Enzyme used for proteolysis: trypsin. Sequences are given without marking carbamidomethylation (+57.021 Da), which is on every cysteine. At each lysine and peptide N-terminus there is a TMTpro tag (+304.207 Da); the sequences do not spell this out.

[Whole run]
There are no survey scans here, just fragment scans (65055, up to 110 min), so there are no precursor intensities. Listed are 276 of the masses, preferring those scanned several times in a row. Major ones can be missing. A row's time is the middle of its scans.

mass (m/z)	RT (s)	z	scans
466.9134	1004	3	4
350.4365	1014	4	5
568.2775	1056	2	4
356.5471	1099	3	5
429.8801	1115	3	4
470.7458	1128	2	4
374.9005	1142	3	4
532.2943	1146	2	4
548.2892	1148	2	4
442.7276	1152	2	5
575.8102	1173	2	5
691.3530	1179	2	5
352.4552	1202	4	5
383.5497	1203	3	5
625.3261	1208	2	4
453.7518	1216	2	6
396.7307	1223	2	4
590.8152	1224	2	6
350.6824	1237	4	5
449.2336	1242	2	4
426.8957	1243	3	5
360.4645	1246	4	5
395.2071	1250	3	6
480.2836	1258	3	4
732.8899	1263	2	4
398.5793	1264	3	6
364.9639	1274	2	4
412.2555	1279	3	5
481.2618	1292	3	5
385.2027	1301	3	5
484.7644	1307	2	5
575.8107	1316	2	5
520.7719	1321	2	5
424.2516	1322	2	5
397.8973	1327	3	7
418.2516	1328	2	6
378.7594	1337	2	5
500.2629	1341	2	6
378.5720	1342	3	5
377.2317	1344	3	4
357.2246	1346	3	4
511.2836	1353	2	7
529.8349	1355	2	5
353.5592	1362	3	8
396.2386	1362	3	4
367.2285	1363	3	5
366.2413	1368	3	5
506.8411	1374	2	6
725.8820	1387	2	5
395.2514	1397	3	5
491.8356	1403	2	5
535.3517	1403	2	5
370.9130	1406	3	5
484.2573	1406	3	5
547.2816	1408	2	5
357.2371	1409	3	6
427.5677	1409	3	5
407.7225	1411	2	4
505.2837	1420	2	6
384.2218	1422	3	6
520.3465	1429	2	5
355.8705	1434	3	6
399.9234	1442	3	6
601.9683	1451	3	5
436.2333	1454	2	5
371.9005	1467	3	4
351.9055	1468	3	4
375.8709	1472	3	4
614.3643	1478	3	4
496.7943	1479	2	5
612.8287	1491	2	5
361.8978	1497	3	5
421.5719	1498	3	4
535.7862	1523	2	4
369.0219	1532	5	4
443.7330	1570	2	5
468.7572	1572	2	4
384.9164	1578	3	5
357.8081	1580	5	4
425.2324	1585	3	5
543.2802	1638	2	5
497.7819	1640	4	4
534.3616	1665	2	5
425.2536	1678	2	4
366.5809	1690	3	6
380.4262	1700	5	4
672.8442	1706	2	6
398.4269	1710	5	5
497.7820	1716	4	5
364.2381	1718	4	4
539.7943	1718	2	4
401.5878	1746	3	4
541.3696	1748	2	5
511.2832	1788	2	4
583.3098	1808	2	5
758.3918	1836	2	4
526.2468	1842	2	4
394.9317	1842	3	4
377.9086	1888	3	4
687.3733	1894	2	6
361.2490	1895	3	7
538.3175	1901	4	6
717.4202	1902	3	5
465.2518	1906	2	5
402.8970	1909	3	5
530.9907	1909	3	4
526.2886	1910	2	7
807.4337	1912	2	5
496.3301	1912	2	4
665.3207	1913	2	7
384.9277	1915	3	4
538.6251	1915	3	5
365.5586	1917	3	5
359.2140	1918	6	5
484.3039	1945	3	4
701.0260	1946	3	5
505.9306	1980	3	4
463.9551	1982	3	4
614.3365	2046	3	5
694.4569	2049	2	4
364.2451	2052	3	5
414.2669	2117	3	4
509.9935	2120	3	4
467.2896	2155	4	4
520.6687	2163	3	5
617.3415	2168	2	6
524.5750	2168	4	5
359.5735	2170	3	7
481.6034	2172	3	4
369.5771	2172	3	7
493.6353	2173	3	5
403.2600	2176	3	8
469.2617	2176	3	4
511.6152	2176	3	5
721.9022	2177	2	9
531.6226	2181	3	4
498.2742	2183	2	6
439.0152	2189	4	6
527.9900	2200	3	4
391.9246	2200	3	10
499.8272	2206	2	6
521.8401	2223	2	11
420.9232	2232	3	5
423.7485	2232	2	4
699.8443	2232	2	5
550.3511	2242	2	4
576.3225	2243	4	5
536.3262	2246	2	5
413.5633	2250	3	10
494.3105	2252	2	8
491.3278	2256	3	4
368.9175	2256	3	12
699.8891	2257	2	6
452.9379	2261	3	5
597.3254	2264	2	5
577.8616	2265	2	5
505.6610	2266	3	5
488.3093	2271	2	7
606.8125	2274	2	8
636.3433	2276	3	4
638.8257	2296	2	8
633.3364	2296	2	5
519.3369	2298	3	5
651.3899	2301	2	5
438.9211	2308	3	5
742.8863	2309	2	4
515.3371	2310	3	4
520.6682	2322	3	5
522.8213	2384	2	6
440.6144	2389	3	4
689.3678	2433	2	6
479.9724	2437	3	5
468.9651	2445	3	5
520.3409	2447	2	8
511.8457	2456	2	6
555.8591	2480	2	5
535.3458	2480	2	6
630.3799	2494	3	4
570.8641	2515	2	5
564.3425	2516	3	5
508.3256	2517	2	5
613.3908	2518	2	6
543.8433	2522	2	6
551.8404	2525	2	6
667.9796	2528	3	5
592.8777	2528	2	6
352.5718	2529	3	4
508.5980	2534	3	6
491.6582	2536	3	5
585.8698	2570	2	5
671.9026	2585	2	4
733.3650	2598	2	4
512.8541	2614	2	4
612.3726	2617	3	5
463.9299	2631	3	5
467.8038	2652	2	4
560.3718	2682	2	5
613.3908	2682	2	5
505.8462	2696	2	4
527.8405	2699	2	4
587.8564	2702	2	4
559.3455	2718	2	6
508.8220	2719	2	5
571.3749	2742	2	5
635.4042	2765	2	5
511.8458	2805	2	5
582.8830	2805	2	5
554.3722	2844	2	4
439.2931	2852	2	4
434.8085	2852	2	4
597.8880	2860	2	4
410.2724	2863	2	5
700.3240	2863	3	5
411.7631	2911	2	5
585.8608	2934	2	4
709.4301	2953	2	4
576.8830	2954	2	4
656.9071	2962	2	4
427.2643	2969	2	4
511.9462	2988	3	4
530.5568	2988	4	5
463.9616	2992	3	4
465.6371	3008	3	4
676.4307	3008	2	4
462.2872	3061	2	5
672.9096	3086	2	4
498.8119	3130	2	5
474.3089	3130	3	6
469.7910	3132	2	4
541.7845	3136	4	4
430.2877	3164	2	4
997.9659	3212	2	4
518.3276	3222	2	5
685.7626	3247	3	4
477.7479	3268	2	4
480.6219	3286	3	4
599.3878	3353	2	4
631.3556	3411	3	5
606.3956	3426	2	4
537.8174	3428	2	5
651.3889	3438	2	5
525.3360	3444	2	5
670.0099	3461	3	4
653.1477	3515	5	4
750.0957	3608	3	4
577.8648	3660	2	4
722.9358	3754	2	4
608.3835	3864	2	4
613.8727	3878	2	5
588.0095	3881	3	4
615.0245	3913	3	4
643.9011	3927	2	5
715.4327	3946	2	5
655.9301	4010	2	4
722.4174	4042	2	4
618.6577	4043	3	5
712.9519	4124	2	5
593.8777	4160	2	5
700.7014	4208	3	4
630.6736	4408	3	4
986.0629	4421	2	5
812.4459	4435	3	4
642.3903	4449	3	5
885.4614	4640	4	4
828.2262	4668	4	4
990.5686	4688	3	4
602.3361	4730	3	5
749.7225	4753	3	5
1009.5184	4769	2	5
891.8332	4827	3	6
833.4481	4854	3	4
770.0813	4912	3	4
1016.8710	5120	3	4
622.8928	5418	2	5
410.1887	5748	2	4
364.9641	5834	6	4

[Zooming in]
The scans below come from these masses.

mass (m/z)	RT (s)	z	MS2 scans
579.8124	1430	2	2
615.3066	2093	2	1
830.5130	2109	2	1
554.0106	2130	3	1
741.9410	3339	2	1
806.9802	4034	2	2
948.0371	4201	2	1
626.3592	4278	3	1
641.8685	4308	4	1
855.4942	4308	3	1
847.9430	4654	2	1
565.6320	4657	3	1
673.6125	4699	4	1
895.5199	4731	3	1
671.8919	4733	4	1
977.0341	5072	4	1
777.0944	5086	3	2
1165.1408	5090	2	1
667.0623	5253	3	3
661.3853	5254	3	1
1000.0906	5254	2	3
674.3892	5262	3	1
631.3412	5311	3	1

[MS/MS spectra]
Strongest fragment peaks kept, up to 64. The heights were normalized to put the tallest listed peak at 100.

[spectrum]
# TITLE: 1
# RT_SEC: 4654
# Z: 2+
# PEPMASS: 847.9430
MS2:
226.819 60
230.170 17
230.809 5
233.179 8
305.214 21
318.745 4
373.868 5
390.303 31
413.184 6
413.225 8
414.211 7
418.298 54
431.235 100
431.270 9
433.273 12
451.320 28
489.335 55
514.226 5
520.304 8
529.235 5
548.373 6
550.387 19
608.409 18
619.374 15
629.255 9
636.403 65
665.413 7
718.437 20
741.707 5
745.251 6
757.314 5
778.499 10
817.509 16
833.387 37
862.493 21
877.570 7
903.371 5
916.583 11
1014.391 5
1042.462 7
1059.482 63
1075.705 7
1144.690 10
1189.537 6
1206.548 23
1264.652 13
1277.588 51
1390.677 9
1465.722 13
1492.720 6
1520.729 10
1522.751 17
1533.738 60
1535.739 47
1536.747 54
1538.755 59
Peak annotations: tag ion (305.214); a1 (390.303); int(PEW) (413.184); y3-H2O (413.225); y3-NH3 (414.211); b1 (418.298); y3 (431.235); b2 (489.335); int(PEWT) (514.226); y4-NH3 (529.235); a3 (608.409); int(PEWTD) (629.255); b3 (636.403); int(PEWTDQ) (757.314); y6 (833.387); b5 (862.493); y8-NH3 (1042.462); y8 (1059.482); y9 (1206.548); b8 (1264.652); y10 (1277.588)
Interpretation: LAFPEWTDQQR [0.99]

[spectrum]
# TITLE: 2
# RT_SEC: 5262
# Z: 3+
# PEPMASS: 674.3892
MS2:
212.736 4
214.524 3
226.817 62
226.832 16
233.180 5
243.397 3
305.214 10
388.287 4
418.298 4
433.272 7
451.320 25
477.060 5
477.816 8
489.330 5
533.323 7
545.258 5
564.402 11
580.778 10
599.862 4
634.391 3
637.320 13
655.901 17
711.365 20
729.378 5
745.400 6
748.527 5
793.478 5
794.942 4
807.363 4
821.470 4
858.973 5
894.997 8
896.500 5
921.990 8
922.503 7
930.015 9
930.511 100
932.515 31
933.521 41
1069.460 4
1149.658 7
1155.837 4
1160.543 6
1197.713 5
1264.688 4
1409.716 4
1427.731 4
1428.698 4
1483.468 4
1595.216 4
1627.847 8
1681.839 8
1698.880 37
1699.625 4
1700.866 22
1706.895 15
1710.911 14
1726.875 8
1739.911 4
Peak annotations: tag ion (305.214); b1 (433.272); y1 (451.320); y2 (564.402); y9++ (655.901); b3 (711.365); y4 (748.527); y11++ (794.942); b7 (1160.543); y8 (1197.713)
Interpretation: QYDINEAIALLK, carrying a sodium ion in place of a proton (+21.982 Da) at an undetermined site [0.90]

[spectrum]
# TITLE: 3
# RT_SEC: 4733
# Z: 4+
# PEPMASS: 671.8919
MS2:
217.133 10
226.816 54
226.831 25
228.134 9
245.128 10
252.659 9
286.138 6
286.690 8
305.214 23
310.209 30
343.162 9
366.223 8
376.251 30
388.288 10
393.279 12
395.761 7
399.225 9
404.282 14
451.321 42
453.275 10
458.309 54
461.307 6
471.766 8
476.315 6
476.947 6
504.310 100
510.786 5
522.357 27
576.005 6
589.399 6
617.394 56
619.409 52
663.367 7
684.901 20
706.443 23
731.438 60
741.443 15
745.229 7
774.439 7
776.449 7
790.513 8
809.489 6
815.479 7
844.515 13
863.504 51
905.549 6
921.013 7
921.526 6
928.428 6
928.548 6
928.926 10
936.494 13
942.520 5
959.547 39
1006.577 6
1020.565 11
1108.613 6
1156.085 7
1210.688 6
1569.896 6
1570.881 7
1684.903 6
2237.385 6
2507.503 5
Peak annotations: int(PF-CO) (217.133); int(IN) (228.134); int(PF) (245.128); tag ion (305.214); y3++ (310.209); int(NID) (343.162); b1 (376.251); y1 (451.321); a2 (476.315); b2 (504.310); y2 (522.357); y10+++ (576.005); a3 (589.399); b3 (617.394); y3 (619.409); int(KDD) (663.367); y7++ (684.901); y4 (706.443); b4 (731.438); y8++ (741.443); int(LKDD) (776.449); int(PFLK) (790.513); b5 (844.515); y10++ (863.504); y11++ (921.013); y6 (936.494); b6-NH3 (942.520); b6 (959.547); int(PFLKDD) (1020.565); b15-H2O++ (1108.613)
Interpretation: AQINIDPFLKDDSPAK [0.99]

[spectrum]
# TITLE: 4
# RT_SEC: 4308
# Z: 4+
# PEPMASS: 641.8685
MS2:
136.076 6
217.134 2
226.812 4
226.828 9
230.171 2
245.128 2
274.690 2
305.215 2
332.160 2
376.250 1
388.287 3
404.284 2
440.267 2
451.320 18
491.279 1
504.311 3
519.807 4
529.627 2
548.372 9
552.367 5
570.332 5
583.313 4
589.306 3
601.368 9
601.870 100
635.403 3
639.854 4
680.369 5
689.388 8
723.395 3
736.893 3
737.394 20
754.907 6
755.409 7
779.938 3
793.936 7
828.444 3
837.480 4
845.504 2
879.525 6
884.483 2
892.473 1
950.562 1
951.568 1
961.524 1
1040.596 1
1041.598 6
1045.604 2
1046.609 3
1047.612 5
Peak annotations: imm. Y (136.076); y2++ (274.690); tag ion (305.215); int(PFS) (332.160); y5++ (440.267); y1 (451.320); b4++ (519.807); y2 (548.372); b5++ (570.332); y3 (635.403); b7++ (680.369); b8++ (737.394); y11-NH3++ (755.409); b9++ (793.936); y5 (879.525)
Interpretation: EKGDTYGNLVPFSPK [0.99]

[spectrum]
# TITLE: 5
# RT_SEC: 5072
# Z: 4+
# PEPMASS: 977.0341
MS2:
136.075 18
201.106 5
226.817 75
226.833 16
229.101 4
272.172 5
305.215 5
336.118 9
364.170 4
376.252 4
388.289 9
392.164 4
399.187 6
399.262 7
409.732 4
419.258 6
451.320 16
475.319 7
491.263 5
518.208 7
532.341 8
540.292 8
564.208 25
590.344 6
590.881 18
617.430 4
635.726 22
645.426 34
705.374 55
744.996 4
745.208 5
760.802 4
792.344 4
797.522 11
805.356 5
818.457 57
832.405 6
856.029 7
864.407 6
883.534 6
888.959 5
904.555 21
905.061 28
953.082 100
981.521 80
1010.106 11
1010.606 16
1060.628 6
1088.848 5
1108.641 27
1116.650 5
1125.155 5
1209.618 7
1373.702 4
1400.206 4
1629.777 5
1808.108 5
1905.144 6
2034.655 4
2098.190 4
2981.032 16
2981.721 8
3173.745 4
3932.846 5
Peak annotations: imm. Y (136.075); int(PM-CO) (201.106); int(PM) (229.101); y2 (272.172); tag ion (305.215); int(YGD) (336.118); b1 (376.252); int(YPM) (392.164); b2 (475.319); int(PMYGD) (564.208); b3 (590.344); y16+++ (635.726); b4 (705.374); int(PPGLK) (797.522); b5 (818.457); y14++ (856.029); y9 (883.534); y15++ (904.555); y15++ 13C (905.061); y16++ (953.082); b6 (981.521); y17++ (1010.106); y17++ 13C (1010.606); y18++ (1060.628); y11 (1108.641); b8 (1209.618); y15 (1808.108); y16 (1905.144)
Interpretation: AVDDIYPMYGDLQTNPPGLKPQAGSVLLAPR [0.99]

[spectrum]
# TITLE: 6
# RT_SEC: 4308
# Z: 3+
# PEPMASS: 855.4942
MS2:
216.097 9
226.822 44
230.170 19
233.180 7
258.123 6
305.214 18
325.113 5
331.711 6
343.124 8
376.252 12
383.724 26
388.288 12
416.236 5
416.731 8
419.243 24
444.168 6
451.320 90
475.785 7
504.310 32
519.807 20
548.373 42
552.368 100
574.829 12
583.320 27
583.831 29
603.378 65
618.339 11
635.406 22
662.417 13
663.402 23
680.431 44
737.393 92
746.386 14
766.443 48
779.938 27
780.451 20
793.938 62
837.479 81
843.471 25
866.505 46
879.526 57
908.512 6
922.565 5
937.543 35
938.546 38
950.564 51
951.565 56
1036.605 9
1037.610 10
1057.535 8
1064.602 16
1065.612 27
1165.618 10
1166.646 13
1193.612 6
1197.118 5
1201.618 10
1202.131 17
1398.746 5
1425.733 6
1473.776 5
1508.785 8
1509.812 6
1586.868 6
The same neutral mass as scan 4, in a different charge state and at about the same time. The peaks in common include that scan's b4++, b8++, b9++, y1, y2, y3 and y5.
Peak annotations: tag ion (305.214); y1 (451.320); b4++ (519.807); y2 (548.373); y3 (635.406); b8++ (737.393); b9++ (793.938); b10++ (843.471); y5 (879.526); b8 (1473.776); b9 (1586.868)
Interpretation: EKGDTYGNLVPFSPK [0.90]
Likely interfering peptide: AQVYALNTSDGTVAWQTK [z=3] - b2 (504.310); y2 (552.368); b3 (603.378); y3 (680.431); b4 (766.443); b5 (837.479); y4 (866.505); y5 (937.543); b6 (950.564); y6 (1036.605); b7 (1064.602)

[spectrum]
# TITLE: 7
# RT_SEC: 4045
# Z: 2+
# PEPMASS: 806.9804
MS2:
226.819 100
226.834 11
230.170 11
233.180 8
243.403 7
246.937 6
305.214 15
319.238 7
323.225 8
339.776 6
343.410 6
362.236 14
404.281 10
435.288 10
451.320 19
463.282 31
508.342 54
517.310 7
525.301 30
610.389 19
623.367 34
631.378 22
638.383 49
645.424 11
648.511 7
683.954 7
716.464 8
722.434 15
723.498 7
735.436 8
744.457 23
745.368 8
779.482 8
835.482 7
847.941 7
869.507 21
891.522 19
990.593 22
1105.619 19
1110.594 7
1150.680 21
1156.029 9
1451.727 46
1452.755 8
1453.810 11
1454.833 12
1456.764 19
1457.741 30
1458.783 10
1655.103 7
Peak annotations: tag ion (305.214); b1 (362.236); a2 (435.288); y1 (451.320); b2 (463.282); y2 (508.342); y3 (623.367); b4 (631.378); a5 (716.464); y4 (722.434); b5 (744.457); y5 (869.507); b6 (891.522); b7 (990.593); b8 (1105.619); y8 (1150.680)
Interpretation: GTPAIFVN(deam)GK [0.99]

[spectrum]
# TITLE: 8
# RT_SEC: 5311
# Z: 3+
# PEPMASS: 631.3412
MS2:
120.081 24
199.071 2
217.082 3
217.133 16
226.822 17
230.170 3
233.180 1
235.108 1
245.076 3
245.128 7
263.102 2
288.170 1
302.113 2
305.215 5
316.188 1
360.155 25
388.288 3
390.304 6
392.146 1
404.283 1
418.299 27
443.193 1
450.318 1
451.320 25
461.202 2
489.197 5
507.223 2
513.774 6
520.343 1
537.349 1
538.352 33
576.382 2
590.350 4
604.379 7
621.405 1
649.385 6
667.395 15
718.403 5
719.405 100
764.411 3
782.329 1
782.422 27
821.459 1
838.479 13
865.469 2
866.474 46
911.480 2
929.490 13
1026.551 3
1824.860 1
Peak annotations: imm. F (120.081); int(ES-H2O) (199.071); int(ES) (217.082); int(FP-CO) (217.133); int(DF-CO) (235.108); int(DE) (245.076); int(FP) (245.128); int(DF) (263.102); int(WD) (302.113); tag ion (305.215); int(DFP) (360.155); a1 (390.304); int(FDE) (392.146); b1 (418.299); y1 (451.320); int(PFDE) (489.197); int(DFPF) (507.223); y6++ (513.774); y2-H2O (520.343); y2 (538.352); a2 (576.382); b2 (604.379); y3-H2O (649.385); y3 (667.395); b3 (719.405); y4-H2O (764.411); y4 (782.422); a4 (838.479); b4 (866.474); y5-H2O (911.480); y5 (929.490); y6 (1026.551)
Interpretation: IWDFPFDESK [0.99]

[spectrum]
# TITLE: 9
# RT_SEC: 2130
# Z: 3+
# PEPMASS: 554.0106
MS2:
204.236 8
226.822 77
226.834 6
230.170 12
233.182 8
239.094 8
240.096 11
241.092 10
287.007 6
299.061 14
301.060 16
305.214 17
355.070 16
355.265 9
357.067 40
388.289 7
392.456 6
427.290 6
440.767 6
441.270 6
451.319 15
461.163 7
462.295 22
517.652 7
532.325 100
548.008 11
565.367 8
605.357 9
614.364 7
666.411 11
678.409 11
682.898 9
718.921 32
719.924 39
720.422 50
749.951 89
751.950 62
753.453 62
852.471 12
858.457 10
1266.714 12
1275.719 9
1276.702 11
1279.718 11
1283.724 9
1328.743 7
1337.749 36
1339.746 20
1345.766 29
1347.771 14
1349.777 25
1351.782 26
Peak annotations: tag ion (305.214); y1 (451.319); b3++ (462.295); parent-H2O+++ (548.008); y2 (565.367); b6++ (605.357); y3 (666.411); y4-NH3 (720.422); y5 (852.471)
Interpretation: AKDATNK [0.90]

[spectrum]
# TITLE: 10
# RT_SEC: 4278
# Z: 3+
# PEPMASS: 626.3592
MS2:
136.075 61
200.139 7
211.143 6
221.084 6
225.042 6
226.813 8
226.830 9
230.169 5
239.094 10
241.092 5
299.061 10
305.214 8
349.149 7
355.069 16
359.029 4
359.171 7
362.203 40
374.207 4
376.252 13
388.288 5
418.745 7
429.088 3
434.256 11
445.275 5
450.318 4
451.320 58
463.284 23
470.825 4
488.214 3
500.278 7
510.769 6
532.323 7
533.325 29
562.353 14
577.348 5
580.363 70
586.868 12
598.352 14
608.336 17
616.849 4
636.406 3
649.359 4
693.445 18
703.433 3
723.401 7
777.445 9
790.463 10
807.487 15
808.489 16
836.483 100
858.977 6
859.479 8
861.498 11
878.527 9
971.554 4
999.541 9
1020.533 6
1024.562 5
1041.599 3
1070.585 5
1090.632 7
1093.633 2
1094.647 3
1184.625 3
Peak annotations: imm. Y (136.075); int(PL) (211.143); tag ion (305.214); int(YAN) (349.149); int(YPL) (374.207); b1 (376.252); b2-H2O (445.275); y1 (451.320); b2 (463.284); y2-H2O (562.353); y2 (580.363); a3 (598.352); b3-H2O (608.336); y3 (693.445); b4 (723.401); y4-NH3 (790.463); y4 (807.487); a5 (808.489); b5 (836.483); y5-NH3 (861.498); y5 (878.527); a6 (971.554); b6 (999.541); y6-NH3 (1024.562); y6 (1041.599); b7 (1070.585); b8 (1184.625)
Interpretation: ASYPLYANLEK [0.99]

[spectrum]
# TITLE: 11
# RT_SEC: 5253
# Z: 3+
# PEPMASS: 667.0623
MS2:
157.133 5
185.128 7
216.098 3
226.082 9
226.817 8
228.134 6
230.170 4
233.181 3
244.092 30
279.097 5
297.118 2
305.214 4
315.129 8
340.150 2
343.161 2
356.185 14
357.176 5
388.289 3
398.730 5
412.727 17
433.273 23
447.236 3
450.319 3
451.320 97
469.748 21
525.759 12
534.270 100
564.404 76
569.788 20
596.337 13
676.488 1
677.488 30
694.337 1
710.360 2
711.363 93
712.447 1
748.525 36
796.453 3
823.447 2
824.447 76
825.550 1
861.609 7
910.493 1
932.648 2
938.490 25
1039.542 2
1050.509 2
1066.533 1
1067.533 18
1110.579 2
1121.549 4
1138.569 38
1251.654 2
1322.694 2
Compared with scan 2, this peptide measures about 21.98 Da lighter. Shared peaks include scan 2's b1, b3, y1, y2 and y4. Shifted by that mass: scan 2's b7 to 1138.569.
Peak annotations: int(AI-CO) (157.133); int(AI) (185.128); int(NE-CO) (216.098); int(NE-H2O) (226.082); int(IN) (228.134); int(NE) (244.092); int(YD) (279.097); int(NEA-H2O) (297.118); tag ion (305.214); int(NEA) (315.129); int(DIN) (343.161); int(INE) (357.176); b1 (433.273); y1 (451.320); y2 (564.404); b2 (596.337); y3 (677.488); b3-NH3 (694.337); b3 (711.363); y4 (748.525); a4 (796.453); b4 (824.447); y5 (861.609); a5 (910.493); y6 (932.648); b5 (938.490); a6 (1039.542); b6-NH3 (1050.509); b6 (1067.533); a7 (1110.579); b7-NH3 (1121.549); b7 (1138.569); b8 (1251.654); b9 (1322.694)
Interpretation: QYDINEAIALLK [0.99]

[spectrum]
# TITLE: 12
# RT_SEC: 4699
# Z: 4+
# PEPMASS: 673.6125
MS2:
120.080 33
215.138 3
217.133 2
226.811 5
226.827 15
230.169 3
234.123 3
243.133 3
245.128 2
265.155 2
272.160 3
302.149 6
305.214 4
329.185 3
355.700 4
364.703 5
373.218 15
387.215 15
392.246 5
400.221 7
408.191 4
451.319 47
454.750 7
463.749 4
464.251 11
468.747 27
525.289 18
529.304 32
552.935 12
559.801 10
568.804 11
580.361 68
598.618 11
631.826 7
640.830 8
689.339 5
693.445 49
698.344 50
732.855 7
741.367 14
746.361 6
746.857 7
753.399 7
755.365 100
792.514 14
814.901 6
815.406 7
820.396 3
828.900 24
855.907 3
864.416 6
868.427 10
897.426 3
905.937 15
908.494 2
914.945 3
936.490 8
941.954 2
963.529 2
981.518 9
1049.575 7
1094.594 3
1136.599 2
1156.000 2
Peak annotations: imm. F (120.080); int(IE-CO) (215.138); int(PF-CO) (217.133); int(IE) (243.133); int(PF) (245.128); b2++ (265.155); int(TAV) (272.160); tag ion (305.214); b4++ (387.215); b1 (392.246); int(PFY) (408.191); y1 (451.319); b5++ (468.747); b6++ (525.289); b2 (529.304); b7-H2O++ (559.801); b7++ (568.804); y2 (580.361); b9-H2O++ (631.826); b9++ (640.830); b10-H2O++ (689.339); y3 (693.445); b10++ (698.344); b11-H2O++ (746.361); b11-NH3++ (746.857); b11++ (755.365); y4 (792.514); b12++ (828.900); b13-NH3++ (855.907); b13++ (864.416); b14-H2O++ (905.937); a5 (908.494); b14++ (914.945); b5 (936.490); b15-NH3++ (941.954); b6 (1049.575); b7 (1136.599)
Interpretation: SHPFYISGSDNFATAVIEK [0.99]

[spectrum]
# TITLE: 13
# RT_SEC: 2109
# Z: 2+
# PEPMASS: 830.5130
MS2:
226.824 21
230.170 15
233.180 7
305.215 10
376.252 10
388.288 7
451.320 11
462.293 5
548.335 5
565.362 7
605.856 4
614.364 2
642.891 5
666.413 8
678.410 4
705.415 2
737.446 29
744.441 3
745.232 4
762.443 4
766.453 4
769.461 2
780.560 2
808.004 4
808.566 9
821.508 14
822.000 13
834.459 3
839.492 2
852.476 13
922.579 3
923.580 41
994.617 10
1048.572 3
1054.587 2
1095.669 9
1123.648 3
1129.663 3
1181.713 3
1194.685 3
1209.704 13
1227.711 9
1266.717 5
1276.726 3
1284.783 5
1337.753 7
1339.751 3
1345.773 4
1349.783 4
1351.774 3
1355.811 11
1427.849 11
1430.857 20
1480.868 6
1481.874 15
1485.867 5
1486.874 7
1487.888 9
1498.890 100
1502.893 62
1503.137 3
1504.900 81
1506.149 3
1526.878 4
The same neutral mass as scan 9, at another charge and at about the same time. The peaks in common include scan 9's y1, y2, y3 and y5.
Peak annotations: tag ion (305.215); b1 (376.252); y1 (451.320); b5++ (548.335); y2 (565.362); y6++ (642.891); y3 (666.413); y4 (737.446); a2 (780.560); parent-H2O++ (821.508); parent-NH3++ (822.000); y5-H2O (834.459); y5 (852.476); b3 (923.580); b4 (994.617); b5 (1095.669); a6 (1181.713); b6 (1209.704); y6 (1284.783)
Interpretation: AKDATNK [0.99]

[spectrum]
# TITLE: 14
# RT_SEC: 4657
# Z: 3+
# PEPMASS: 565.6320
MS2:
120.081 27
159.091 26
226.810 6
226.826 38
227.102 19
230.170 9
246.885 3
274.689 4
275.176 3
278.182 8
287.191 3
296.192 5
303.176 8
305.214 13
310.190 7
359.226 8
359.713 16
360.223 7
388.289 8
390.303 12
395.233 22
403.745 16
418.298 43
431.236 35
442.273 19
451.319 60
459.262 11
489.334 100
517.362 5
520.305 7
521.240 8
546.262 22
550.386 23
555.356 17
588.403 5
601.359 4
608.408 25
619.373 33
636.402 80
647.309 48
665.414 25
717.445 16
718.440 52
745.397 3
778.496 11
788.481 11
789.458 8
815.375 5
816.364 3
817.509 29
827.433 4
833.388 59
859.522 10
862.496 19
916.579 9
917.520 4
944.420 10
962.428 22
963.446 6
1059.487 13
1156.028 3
The same neutral mass as scan 1, in a different charge state and at about the same time. The peaks in common include scan 1's b1, b2, b3, b5, y3, y6 and y8.
Peak annotations: imm. F (120.081); imm. W (159.091); int(PE) (227.102); y2 (303.176); tag ion (305.214); a1 (390.303); b1 (418.298); y3 (431.236); b2 (489.334); y8-H2O++ (521.240); y4 (546.262); a3 (608.408); b3 (636.402); y5 (647.309); y6-H2O (815.375); y6-NH3 (816.364); y6 (833.388); b5 (862.496); y7-H2O (944.420); y7 (962.428); y8 (1059.487)
Interpretation: LAFPEWTDQQR [0.99]
Likely interfering peptide: QSVVVVLDVK [z=3] - y1 (451.319); b2 (520.305); y2 (550.386); b3 (619.373); y3 (665.414); b4 (718.440); y4 (778.496); b5 (817.509); b6 (916.579)

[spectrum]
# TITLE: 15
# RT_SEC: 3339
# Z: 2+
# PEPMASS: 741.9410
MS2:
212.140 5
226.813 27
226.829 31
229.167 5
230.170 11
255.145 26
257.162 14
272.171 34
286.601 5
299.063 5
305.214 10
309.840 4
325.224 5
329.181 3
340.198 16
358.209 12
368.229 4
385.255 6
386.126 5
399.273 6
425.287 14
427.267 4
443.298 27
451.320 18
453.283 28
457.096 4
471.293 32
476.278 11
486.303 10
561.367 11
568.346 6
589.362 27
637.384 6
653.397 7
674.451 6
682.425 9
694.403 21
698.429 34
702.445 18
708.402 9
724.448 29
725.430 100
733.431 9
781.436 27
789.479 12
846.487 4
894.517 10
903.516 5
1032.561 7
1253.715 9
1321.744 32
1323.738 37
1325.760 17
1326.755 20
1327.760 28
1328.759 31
Peak annotations: tag ion (305.214); y1 (451.320); b2 (476.278); a3 (561.367); b3 (589.362); y3 (637.384); a4 (674.451); y4 (694.403); b4 (702.445); parent-NH3++ (733.431); y5 (781.436); b5 (789.479); y6 (894.517); b7 (903.516); b8 (1032.561)
Interpretation: GNLLSGGEK [0.99]

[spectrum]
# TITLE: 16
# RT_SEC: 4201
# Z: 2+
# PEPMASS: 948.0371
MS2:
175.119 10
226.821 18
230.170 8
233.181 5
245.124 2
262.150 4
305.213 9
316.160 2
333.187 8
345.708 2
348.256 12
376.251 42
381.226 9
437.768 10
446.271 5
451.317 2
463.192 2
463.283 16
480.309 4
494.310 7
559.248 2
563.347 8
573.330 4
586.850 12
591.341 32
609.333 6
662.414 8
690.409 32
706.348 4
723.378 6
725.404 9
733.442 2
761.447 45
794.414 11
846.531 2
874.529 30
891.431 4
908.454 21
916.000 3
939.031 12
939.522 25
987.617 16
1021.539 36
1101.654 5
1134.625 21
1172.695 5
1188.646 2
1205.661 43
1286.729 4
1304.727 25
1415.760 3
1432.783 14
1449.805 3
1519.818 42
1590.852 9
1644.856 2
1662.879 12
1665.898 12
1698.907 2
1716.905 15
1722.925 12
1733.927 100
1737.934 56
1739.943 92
Peak annotations: y1 (175.119); y2-NH3 (245.124); y2 (262.150); tag ion (305.213); y3-NH3 (316.160); y3 (333.187); a1 (348.256); b1 (376.251); y4 (446.271); int(NANY) (463.192); b2 (463.283); a3 (563.347); b3-H2O (573.330); b3 (591.341); y5 (609.333); a4 (662.414); b4 (690.409); y6-NH3 (706.348); y6 (723.378); b5 (761.447); y7 (794.414); a6 (846.531); b6 (874.529); y8-NH3 (891.431); y8 (908.454); parent-H2O++ (939.031); parent-NH3++ (939.522); b7 (987.617); y9 (1021.539); b8 (1101.654); y10 (1134.625); b9 (1172.695); y11 (1205.661); b10 (1286.729); y12 (1304.727); y13-NH3 (1415.760); y13 (1432.783); b11 (1449.805); y14 (1519.818)
Interpretation: ASQVAILNANYIASR [0.99]

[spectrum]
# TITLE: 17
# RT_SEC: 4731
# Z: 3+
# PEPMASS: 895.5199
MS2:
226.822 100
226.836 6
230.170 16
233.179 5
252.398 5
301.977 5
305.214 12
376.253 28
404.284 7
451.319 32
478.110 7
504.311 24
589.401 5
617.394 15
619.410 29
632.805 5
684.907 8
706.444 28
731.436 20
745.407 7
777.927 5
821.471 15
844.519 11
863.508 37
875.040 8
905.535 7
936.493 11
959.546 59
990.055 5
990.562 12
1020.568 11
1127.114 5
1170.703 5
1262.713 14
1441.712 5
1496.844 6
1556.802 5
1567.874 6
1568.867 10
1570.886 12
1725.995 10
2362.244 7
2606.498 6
The same neutral mass as scan 3, at another charge and at about the same time. Shared peaks include scan 3's b5, b6, y1, y3, y4, y6, y7++ and y10++.
Peak annotations: tag ion (305.214); b1 (376.253); y1 (451.319); b2 (504.311); a3 (589.401); b3 (617.394); y3 (619.410); y7++ (684.907); y4 (706.444); b4 (731.436); y5 (821.471); b5 (844.519); y10++ (863.508); b10++ (875.040); y6 (936.493); b6 (959.546); b12++ (990.055); b12++ 13C (990.562); int(PFLKDD) (1020.568); y10 (1725.995)
Interpretation: AQINIDPFLKDDSPAK [0.99]

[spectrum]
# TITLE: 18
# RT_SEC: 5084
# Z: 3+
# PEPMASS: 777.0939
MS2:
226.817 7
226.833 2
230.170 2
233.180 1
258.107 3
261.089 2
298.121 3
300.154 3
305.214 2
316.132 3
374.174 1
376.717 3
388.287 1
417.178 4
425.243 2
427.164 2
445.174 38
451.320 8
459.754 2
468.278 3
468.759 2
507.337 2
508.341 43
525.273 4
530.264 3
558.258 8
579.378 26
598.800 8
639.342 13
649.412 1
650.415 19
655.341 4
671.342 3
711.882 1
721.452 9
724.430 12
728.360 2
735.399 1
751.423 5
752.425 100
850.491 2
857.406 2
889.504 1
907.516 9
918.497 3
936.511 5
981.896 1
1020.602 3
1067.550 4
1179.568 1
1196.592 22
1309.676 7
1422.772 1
Peak annotations: int(GEA) (258.107); int(ME) (261.089); int(PSM-H2O) (298.121); int(LGE) (300.154); tag ion (305.214); int(PSM) (316.132); int(MEI) (374.174); int(PSME) (445.174); y1 (451.320); b1 (468.278); y2 (508.341); int(PSMEI) (558.258); y3 (579.378); b3 (639.342); y4 (650.415); int(PSMEIL) (671.342); y5 (721.452); a4 (724.430); b4-NH3 (735.399); b4 (752.425); y6 (850.491); y7-H2O (889.504); y7 (907.516); b6-H2O (918.497); b6 (936.511); y8 (1020.602); b7 (1067.550); b8-NH3 (1179.568); b8 (1196.592); b9 (1309.676); b10 (1422.772)
Interpretation: YNGIPSMEILGEAAAGK [0.99]

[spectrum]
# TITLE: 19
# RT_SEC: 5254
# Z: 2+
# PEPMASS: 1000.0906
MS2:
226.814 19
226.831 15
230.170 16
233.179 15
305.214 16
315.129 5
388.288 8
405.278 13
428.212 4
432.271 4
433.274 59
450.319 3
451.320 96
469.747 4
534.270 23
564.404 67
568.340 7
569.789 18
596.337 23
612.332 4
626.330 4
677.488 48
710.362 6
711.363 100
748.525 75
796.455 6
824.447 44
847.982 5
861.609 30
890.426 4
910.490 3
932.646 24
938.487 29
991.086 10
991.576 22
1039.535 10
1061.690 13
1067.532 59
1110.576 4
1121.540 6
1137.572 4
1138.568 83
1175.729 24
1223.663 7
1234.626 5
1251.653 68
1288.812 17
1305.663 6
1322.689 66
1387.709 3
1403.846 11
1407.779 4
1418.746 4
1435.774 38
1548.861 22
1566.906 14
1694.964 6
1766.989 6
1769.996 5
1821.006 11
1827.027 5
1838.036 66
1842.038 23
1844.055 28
Same neutral mass as scan 11, at another charge and at about the same time. Recurring here: scan 11's b8, b9, y1, y2, y3, y4, y5 and y6.
Peak annotations: tag ion (305.214); int(NEA) (315.129); a1 (405.278); int(INEA) (428.212); b1 (433.274); y1 (451.320); y2 (564.404); a2 (568.340); b2 (596.337); y3 (677.488); b3 (711.363); y4 (748.525); a4 (796.455); b4 (824.447); y5 (861.609); a5 (910.490); y6 (932.646); b5 (938.487); parent-H2O++ (991.086); parent-NH3++ (991.576); a6 (1039.535); y7 (1061.690); b6 (1067.532); a7 (1110.576); b7-NH3 (1121.540); b7 (1138.568); y8 (1175.729); a8 (1223.663); b8-NH3 (1234.626); b8 (1251.653); y9 (1288.812); b9-NH3 (1305.663); b9 (1322.689); y10 (1403.846); a10 (1407.779); b10-NH3 (1418.746); b10 (1435.774); b11 (1548.861); y11 (1566.906)
Interpretation: QYDINEAIALLK [0.99]

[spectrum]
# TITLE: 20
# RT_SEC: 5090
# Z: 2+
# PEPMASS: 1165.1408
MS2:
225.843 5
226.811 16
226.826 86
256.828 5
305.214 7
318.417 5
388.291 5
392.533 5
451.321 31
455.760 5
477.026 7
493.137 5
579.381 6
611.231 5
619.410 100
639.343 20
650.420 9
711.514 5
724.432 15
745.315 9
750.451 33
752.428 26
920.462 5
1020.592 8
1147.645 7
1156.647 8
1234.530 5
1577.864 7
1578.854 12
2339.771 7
Same neutral mass as scan 18, in a different charge state and at about the same time. The peaks in common include scan 18's b3, b4, y1, y3, y4 and y8.
Peak annotations: tag ion (305.214); y1 (451.321); y3 (579.381); b3 (639.343); y4 (650.420); a4 (724.432); b4 (752.428); y8 (1020.592); y13 (1577.864); y13 13C (1578.854)
Interpretation: YNGIPSMEILGEAAAGK [0.90]

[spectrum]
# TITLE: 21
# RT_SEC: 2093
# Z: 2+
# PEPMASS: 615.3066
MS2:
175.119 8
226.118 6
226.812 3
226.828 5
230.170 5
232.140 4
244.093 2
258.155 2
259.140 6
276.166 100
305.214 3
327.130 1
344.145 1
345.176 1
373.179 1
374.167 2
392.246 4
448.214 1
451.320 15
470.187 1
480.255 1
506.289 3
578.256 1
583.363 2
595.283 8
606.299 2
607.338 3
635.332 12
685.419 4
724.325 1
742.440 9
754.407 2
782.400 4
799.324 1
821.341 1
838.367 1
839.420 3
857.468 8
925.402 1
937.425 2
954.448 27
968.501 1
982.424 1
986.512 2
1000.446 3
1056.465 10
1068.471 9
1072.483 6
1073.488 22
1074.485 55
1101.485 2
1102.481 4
Peak annotations: y1 (175.119); int(NQ(deam)) (244.093); y2-H2O (258.155); y2-NH3 (259.140); y2 (276.166); tag ion (305.214); y3-H2O (373.179); y3-NH3 (374.167); b1 (392.246); y4 (448.214); b2 (506.289); y5-NH3 (578.256); y5 (595.283); parent-H2O++ (606.299); a3 (607.338); b3 (635.332); y6 (724.325); a4 (754.407); b4 (782.400); y7-NH3 (821.341); y7 (838.367); b5 (839.420); b6-NH3 (937.425); b6 (954.448)
Interpretation: SNQ(deam)FGDTR [0.99]

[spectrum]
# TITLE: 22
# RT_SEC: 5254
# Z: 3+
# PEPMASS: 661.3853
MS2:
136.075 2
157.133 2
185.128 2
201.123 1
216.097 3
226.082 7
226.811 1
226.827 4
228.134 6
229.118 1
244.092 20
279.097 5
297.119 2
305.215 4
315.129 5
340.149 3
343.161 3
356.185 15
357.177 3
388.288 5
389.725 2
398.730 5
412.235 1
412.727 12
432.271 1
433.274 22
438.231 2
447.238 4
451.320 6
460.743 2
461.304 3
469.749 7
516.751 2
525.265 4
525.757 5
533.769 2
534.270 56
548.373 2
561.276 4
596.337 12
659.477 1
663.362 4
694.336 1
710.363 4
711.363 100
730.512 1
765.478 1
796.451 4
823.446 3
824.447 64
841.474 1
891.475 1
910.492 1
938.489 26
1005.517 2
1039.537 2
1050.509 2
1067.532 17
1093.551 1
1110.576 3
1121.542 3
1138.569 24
Peak annotations: none made
Interpretation: no confident match

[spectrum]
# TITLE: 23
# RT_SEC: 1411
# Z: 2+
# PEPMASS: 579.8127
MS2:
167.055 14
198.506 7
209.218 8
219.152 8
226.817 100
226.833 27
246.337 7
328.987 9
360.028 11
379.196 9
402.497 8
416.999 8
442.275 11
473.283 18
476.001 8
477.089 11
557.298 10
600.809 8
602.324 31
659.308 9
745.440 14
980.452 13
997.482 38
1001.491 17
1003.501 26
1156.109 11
Peak annotations: b4++ (379.196); b1 (442.275); y4 (473.283); b2 (557.298); y5 (602.324)
Interpretation: HDEALNR [0.95]

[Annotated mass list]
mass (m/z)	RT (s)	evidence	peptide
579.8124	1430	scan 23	HDEALNR
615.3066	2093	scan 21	SNQ(deam)FGDTR
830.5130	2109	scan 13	AKDATNK
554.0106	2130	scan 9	AKDATNK
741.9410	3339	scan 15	GNLLSGGEK
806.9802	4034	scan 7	GTPAIFVN(deam)GK
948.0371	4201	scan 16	ASQVAILNANYIASR
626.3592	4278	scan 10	ASYPLYANLEK
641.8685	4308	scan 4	EKGDTYGNLVPFSPK
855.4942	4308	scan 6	EKGDTYGNLVPFSPK
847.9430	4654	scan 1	LAFPEWTDQQR
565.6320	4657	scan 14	LAFPEWTDQQR
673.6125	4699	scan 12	SHPFYISGSDNFATAVIEK
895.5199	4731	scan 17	AQINIDPFLKDDSPAK
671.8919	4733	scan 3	AQINIDPFLKDDSPAK
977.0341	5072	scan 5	AVDDIYPMYGDLQTNPPGLKPQAGSVLLAPR
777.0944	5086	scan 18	YNGIPSMEILGEAAAGK
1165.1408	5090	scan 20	YNGIPSMEILGEAAAGK
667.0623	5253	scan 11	QYDINEAIALLK
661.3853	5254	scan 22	unknown
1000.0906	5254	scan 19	QYDINEAIALLK
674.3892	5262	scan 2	QYDINEAIALLK plus a sodium ion in place of a proton (+21.982 Da), site not determined
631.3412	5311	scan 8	IWDFPFDESK